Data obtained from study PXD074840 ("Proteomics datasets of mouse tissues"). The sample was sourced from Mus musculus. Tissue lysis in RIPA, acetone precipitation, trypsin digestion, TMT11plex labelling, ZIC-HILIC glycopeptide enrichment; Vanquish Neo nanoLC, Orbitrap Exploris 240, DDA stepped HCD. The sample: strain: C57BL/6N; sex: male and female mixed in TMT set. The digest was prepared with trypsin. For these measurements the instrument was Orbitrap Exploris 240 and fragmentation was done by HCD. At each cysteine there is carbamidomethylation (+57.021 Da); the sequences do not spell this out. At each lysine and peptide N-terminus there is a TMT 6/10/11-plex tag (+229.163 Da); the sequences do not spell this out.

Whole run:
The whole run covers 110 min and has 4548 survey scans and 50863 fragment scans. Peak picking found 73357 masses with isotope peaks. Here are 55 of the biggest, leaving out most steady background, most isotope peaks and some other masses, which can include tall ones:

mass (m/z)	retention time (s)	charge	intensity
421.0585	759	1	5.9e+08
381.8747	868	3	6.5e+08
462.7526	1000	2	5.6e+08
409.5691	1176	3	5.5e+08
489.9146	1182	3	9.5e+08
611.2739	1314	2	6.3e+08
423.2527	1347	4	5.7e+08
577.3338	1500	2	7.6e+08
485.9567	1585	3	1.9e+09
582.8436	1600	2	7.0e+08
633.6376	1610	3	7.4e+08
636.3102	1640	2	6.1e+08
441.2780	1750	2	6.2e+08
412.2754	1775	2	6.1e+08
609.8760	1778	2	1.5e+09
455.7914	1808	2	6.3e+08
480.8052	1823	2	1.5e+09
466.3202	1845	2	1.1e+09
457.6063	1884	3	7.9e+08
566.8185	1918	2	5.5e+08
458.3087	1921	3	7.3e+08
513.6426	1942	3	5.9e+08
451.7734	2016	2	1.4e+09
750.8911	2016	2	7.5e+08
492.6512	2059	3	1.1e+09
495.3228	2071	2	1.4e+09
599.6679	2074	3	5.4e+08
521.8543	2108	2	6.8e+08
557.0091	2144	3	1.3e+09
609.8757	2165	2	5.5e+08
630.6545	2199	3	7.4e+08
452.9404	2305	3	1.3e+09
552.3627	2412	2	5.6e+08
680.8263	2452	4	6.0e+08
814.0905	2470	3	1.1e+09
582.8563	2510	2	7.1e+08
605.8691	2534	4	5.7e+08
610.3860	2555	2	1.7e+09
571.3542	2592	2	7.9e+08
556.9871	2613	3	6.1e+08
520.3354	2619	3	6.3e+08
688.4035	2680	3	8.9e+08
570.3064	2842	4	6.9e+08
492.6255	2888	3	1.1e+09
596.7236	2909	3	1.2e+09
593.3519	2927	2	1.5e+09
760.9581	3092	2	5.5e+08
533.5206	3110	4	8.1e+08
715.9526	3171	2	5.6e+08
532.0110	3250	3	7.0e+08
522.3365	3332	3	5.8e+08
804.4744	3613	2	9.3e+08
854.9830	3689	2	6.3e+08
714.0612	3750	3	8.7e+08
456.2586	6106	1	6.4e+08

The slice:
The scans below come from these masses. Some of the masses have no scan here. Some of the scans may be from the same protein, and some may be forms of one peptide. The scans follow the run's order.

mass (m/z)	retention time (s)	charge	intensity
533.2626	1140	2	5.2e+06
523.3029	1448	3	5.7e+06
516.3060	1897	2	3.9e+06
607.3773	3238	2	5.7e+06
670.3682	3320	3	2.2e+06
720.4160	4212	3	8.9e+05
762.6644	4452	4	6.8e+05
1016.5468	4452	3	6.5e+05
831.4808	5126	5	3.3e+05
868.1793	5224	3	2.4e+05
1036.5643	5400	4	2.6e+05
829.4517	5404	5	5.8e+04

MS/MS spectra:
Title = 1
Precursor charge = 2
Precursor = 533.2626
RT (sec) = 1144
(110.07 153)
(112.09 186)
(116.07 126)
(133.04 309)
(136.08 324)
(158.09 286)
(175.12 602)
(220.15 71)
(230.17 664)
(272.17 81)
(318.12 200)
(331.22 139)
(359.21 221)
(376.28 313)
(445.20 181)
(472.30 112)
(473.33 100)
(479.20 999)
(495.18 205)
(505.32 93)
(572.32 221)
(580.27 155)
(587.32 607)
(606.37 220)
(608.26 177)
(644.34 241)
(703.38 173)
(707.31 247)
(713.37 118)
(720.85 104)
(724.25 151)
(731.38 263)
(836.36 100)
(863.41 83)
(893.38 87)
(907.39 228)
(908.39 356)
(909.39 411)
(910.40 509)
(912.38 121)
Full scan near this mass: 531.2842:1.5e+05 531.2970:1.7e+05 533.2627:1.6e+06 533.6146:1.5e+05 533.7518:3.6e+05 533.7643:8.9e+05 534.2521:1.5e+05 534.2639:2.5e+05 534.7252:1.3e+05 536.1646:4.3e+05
Suggested sequence: ELDGSCR (prob. 0.99)
Protein: Dipeptidase 1 (Dpep1, P31428)
Matched peaks: 479.20 = y4, 230.17 = cleaved tag, 587.32 = b3, 175.12 = y1, 133.04 = imm C(cam), 158.09 = y1-NH3, 731.38 = b5, 707.31 = y6, 644.34 = b4, 359.21 = b1, 318.12 = y2-NH3, 112.09 = imm R-NH3, 703.38 = a5, 331.22 = a1, 713.37 = b5-H2O, 472.30 = b2

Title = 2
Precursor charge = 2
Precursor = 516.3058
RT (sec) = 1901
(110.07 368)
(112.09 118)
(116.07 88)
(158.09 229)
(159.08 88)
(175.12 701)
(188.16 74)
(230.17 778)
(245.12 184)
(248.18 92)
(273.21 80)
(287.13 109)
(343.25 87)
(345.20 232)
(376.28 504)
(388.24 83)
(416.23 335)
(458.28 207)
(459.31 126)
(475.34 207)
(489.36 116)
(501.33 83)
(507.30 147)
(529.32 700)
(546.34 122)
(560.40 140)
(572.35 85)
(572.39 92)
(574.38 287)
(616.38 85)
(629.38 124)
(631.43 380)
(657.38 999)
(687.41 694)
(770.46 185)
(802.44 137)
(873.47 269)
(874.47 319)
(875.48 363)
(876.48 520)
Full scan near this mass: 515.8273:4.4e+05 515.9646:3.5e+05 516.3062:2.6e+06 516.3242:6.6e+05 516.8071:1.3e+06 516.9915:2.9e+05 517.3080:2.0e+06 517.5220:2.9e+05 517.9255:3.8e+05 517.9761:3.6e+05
Suggested sequence: DALQISR (prob. 0.99)
Protein: Dipeptidase 1 (Dpep1, P31428) (or a close relative)
Matched peaks: 657.38 = b4, 230.17 = cleaved tag, 175.12 = y1, 529.32 = b3, 687.41 = y6, 416.23 = b2, 345.20 = b1, 158.09 = y1-NH3, 770.46 = b5, 245.12 = y2-NH3, 507.30 = precursor-H2O++, 629.38 = a4, 112.09 = imm R-NH3, 616.38 = y5, 501.33 = a3, 388.24 = a2

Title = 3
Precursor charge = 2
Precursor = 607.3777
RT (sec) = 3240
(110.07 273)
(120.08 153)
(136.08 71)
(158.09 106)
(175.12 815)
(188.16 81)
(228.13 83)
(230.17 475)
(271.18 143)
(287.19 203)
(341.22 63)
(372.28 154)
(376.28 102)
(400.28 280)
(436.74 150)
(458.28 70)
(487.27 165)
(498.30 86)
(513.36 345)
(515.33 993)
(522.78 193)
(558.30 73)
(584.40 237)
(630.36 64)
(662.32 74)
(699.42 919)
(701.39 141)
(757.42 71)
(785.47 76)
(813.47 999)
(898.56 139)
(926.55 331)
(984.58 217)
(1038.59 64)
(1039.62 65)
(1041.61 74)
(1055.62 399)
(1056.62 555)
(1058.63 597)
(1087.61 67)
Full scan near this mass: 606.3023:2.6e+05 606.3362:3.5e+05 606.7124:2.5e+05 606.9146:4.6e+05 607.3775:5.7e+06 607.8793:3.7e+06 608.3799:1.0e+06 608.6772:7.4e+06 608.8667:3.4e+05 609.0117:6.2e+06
Suggested sequence: GLLADNLIR (prob. 0.99)
Protein: Dipeptidase 1 (Dpep1, P31428)
Matched peaks: 813.47 = b6, 515.33 = y4, 699.42 = b5, 175.12 = y1, 230.17 = cleaved tag, 513.36 = b3, 926.55 = b7, 400.28 = b2, 584.40 = b4, 287.19 = b1, 372.28 = a2, 271.18 = y2-NH3, 701.39 = y6, 898.56 = a7, 158.09 = y1-NH3, 498.30 = y4-NH3, 228.13 = internal NL, 785.47 = a6, 630.36 = y5, 341.22 = internal NLI

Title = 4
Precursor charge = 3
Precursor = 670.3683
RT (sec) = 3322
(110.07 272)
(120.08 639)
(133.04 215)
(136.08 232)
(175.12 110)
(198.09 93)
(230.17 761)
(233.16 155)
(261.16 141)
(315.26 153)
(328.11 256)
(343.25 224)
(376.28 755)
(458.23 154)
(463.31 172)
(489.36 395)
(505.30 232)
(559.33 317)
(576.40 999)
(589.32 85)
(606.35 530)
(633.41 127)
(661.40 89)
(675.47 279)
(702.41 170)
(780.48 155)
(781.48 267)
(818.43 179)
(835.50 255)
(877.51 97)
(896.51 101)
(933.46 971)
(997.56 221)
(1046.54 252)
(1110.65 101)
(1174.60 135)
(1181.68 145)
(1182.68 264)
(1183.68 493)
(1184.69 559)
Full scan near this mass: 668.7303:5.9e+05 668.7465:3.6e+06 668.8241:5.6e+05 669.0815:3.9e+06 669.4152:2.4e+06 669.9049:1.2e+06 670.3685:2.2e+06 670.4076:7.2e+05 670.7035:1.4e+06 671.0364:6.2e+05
Suggested sequence: FQTPDDLQCVSIK (prob. 0.90)
Protein: Kallikrein 1-related peptidase b11 (Klk1b11, P15946)
Matched peaks: 576.40 = y3, 933.46 = b6, 376.28 = y1, 120.08 = imm F, 606.35 = b3, 489.36 = y2, 675.47 = y4, 328.11 = internal PDD, 835.50 = y5, 1046.54 = b7, 505.30 = b2, 133.04 = imm C(cam), 818.43 = b5, 1174.60 = b8, 589.32 = b3-NH3

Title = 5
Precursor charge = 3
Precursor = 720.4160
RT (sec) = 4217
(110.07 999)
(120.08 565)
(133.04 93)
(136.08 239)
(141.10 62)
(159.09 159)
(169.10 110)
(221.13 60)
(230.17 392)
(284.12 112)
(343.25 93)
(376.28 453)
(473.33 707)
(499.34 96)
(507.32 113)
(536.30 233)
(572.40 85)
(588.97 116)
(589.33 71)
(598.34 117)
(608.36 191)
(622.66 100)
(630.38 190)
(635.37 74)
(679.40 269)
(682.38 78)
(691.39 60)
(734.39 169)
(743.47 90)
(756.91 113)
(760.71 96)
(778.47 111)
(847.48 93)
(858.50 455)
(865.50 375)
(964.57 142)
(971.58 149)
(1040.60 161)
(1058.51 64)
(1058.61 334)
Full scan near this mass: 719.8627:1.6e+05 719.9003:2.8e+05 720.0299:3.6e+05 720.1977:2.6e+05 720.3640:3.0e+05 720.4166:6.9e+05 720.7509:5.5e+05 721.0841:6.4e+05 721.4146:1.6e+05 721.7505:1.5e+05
Suggested sequence: LGVMIDLSHVSVATMK (prob. 0.99)
Protein: Dipeptidase 1 (Dpep1, P31428)
Matched peaks: 110.07 = imm H, 858.50 = b6, 376.28 = y1, 230.17 = cleaved tag, 865.50 = y6, 1058.61 = b8, 679.40 = y4, 608.36 = y3, 630.38 = b4, 1040.60 = b8-H2O, 971.58 = b7, 964.57 = y7, 598.34 = b9++, 756.91 = y12-NH3++, 507.32 = y2, 778.47 = y5, 499.34 = b3, 343.25 = b1, 743.47 = b5, 682.38 = b11-H2O++, 589.33 = b9-H2O++, 691.39 = b11++

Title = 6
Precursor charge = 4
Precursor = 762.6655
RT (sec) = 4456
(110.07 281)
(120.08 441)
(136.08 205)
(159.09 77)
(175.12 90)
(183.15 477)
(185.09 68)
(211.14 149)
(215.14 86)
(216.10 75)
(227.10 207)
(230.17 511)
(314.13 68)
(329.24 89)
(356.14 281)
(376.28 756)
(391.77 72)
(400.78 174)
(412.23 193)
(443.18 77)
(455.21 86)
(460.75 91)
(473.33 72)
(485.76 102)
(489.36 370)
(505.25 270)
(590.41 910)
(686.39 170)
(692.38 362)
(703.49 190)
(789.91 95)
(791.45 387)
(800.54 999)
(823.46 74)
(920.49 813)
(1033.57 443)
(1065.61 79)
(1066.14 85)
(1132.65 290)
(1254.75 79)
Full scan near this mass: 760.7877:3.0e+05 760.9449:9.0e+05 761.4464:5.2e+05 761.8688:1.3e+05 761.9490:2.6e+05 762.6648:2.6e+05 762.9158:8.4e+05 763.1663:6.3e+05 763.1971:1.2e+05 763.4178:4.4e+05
Suggested sequence: VFSEVELVSNNMQSPEEVPITLK (prob. 0.99)
Protein: Dipeptidase 1 (Dpep1, P31428)
Matched peaks: 800.54 = y5, 590.41 = y3, 920.49 = b6, 376.28 = y1, 230.17 = cleaved tag, 183.15 = internal PI-CO, 1033.57 = b7, 120.08 = imm F, 791.45 = b5, 489.36 = y2, 692.38 = b4, 1132.65 = b8, 356.14 = internal PEE, 227.10 = internal PE, 703.49 = y4, 400.78 = y5++, 211.14 = internal PI, 329.24 = b1, 215.14 = internal IT, 455.21 = internal PEEV, 1254.75 = y9, 443.18 = internal SPEE, 216.10 = internal QS, 391.77 = y5-H2O++, 185.09 = internal SP, 314.13 = internal SPE

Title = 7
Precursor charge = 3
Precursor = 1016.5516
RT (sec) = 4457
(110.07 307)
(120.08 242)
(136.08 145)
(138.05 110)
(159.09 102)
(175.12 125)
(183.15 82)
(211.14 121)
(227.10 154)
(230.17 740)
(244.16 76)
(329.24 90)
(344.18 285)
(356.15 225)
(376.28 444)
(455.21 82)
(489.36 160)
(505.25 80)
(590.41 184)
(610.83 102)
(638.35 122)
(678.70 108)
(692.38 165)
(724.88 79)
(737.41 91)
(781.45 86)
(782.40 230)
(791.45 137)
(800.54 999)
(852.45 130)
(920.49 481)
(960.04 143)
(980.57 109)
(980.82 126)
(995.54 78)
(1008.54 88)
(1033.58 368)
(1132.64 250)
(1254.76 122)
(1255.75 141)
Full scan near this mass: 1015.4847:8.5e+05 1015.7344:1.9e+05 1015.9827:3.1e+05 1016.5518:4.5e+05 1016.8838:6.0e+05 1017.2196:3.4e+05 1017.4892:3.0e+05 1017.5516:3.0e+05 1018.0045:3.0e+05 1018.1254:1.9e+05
Same neutral mass as scan 6, in a different charge state and at about the same time. Shared peaks include that scan's b6, b7, b8, y1, y2, y3, y5 and y9.
Suggested sequence: VFSEVELVSNNMQSPEEVPITLK (prob. 0.99)
Protein: Dipeptidase 1 (Dpep1, P31428)
Matched peaks: 800.54 = y5, 230.17 = cleaved tag, 920.49 = b6, 376.28 = y1, 1033.58 = b7, 1132.64 = b8, 120.08 = imm F, 356.15 = internal PEE, 590.41 = y3, 692.38 = b4, 489.36 = y2, 227.10 = internal PE, 1255.75 = y9 isotope, 791.45 = b5, 1254.76 = y9, 211.14 = internal PI, 329.24 = b1, 183.15 = internal PI-CO, 455.21 = internal PEEV

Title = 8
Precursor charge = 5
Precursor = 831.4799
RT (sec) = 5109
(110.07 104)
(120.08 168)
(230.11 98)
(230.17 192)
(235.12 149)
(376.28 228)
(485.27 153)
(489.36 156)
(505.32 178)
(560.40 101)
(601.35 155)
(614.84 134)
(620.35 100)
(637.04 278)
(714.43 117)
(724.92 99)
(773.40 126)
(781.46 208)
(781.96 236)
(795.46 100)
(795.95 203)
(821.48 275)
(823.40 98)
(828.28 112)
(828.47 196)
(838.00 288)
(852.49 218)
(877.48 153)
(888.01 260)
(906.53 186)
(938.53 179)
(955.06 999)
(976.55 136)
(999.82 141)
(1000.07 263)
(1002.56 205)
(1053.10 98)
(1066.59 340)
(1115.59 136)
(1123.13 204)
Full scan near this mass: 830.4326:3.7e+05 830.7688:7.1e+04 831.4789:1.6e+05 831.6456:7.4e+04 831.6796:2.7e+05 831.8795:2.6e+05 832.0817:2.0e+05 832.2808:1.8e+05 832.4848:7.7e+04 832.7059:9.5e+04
Suggested sequence: GSLNINEFKELATQQLPHLLKDVGSLDEK (prob. 0.99)
Protein: Protein S100-A13 (S100a13, P97352)
Matched peaks: 955.06 = y13++, 1066.59 = b15++, 838.00 = y11++, 637.04 = y13+++, 888.01 = b12++, 781.96 = y10++ isotope, 376.28 = y1, 852.49 = b11++, 781.46 = y10++, 1002.56 = b14++, 1123.13 = b16++, 795.95 = b10++, 828.47 = b6, 230.17 = cleaved tag, 906.53 = y12++, 938.53 = b13++, 505.32 = y2, 120.08 = imm F, 601.35 = b4, 877.48 = y6, 235.12 = internal PH, 976.55 = y7, 714.43 = b5, 110.07 = imm H, 620.35 = y3, 724.92 = y9++, 230.11 = internal TQ

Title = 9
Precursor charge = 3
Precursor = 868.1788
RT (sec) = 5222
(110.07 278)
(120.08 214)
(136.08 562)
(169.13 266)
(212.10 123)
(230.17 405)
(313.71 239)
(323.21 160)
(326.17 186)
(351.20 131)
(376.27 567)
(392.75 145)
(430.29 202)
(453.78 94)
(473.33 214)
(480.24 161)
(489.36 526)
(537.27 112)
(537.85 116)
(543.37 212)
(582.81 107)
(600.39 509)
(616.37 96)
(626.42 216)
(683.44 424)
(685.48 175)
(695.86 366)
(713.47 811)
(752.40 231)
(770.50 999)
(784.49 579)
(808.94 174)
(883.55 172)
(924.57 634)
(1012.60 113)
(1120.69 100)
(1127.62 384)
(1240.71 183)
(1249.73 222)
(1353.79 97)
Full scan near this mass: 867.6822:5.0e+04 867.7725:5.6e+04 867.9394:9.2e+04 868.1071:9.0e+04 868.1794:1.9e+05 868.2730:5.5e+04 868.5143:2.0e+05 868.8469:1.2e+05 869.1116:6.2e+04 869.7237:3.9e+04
Suggested sequence: TVLGIGPGPVELIDEVTGHLK (prob. 0.99)
Protein: Peptidyl-tRNA hydrolase 2, mitochondrial (Ptrh2, Q8R2Y8)
Matched peaks: 770.50 = b6, 713.47 = b5, 924.57 = b8, 784.49 = y5, 376.27 = y1, 489.36 = y2, 600.39 = b4, 683.44 = y4, 230.17 = cleaved tag, 1127.62 = y8, 110.07 = imm H, 313.71 = y3++, 1249.73 = b11, 626.42 = y3, 543.37 = b3, 430.29 = b2, 326.17 = internal PVE, 1240.71 = y9, 685.48 = a5, 883.55 = y6, 480.24 = internal PGPVE, 392.75 = y5++, 351.20 = internal PGPV, 212.10 = internal GPG, 1012.60 = y7, 1120.69 = b10, 1353.79 = y10

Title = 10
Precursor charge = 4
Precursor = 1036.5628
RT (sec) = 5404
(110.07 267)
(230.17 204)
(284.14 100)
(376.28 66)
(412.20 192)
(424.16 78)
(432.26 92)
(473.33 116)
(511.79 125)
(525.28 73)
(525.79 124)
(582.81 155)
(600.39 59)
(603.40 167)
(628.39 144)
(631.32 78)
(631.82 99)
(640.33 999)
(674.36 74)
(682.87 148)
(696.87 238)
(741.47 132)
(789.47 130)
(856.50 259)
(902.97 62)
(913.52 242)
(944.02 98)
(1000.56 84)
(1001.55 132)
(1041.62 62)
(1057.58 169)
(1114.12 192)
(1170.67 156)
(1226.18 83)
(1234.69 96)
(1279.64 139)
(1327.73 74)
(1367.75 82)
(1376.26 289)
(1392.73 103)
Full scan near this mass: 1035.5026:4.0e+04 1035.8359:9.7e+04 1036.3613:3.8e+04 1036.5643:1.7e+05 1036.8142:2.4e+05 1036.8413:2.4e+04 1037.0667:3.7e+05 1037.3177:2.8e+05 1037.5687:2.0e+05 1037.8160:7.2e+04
Suggested sequence: TTPVIDGHNDLPWQLLNLFNNQLLRPDADLNK (prob. 0.99)
Protein: Dipeptidase 1 (Dpep1, P31428)
Matched peaks: 640.33 = b10++, 1376.26 = y21++, 110.07 = imm H, 856.50 = b6, 913.52 = b7, 696.87 = b11++, 230.17 = cleaved tag, 412.20 = internal PWQ, 1114.12 = y17++, 1057.58 = y16++, 603.40 = y3, 1170.67 = y18++, 582.81 = b9++, 628.39 = b4, 1279.64 = b10, 1001.55 = y7, 741.47 = b5, 789.47 = y5, 525.79 = b8++, 1392.73 = b11, 284.14 = internal PW, 631.82 = b10-NH3++, 944.02 = y14++, 1234.69 = y19++, 432.26 = b2, 1000.56 = y15++, 1226.18 = y19-NH3++, 1367.75 = y21-NH3++, 424.16 = internal DGHN, 631.32 = b10-H2O++, 1327.73 = y20++, 525.28 = internal LPWQ, 376.28 = y1, 600.39 = a4

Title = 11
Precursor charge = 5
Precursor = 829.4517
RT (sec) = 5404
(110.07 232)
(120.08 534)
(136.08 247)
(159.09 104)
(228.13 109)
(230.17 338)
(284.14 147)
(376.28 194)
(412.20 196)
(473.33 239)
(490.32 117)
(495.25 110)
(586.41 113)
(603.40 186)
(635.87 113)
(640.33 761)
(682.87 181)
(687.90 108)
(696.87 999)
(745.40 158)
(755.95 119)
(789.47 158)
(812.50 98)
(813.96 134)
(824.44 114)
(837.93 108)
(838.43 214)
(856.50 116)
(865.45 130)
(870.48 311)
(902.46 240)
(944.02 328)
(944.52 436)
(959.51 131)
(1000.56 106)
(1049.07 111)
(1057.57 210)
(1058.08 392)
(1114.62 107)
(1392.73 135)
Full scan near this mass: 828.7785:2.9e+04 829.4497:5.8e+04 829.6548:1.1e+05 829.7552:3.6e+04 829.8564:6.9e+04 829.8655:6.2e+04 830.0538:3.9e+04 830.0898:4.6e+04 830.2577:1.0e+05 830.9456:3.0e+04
Same neutral mass as scan 10, in a different charge state and at about the same time. The peaks in common include scan 10's b11, b11++, y1, y3, y5, y14++, y15++ and y16++.
Suggested sequence: TTPVIDGHNDLPWQLLNLFNNQLLRPDADLNK (prob. 0.90)
Protein: Dipeptidase 1 (Dpep1, P31428)
Matched peaks: 696.87 = b11++, 640.33 = b10++, 120.08 = imm F, 944.52 = y14++ isotope, 1058.08 = y16++ isotope, 230.17 = cleaved tag, 944.02 = y14++, 870.48 = y13++, 902.46 = b14++, 110.07 = imm H, 838.43 = b13++, 1057.57 = y16++, 412.20 = internal PWQ, 376.28 = y1, 603.40 = y3, 745.40 = b12++, 789.47 = y5, 284.14 = internal PW, 1392.73 = b11, 490.32 = y2, 856.50 = b6, 635.87 = y9++, 1049.07 = y16-NH3++, 228.13 = internal LN, 1000.56 = y15++, 159.09 = imm W

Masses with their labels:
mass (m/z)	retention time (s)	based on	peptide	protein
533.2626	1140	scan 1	ELDGSCR	Dpep1
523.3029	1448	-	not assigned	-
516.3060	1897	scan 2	DALQISR	Dpep1 (or a close relative)
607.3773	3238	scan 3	GLLADNLIR	Dpep1
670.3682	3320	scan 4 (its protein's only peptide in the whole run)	FQTPDDLQCVSIK	Klk1b11 (rests on one peptide)
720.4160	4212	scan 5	LGVMIDLSHVSVATMK	Dpep1
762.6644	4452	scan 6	VFSEVELVSNNMQSPEEVPITLK	Dpep1
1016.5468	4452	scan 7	VFSEVELVSNNMQSPEEVPITLK	Dpep1
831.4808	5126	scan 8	GSLNINEFKELATQQLPHLLKDVGSLDEK	S100a13
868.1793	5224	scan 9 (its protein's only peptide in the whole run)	TVLGIGPGPVELIDEVTGHLK	Ptrh2 (rests on one peptide)
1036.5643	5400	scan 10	TTPVIDGHNDLPWQLLNLFNNQLLRPDADLNK	Dpep1
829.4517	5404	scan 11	TTPVIDGHNDLPWQLLNLFNNQLLRPDADLNK	Dpep1

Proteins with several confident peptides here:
- Scans 1, 2, 3, 5, 6, 7, 10 and 11: 6 peptides of Dipeptidase 1 (Dpep1, P31428). These scans cover residues 29-60, 206-228 and 340-378 of its 410 residues. 1 of the peptides could also come from a close relative.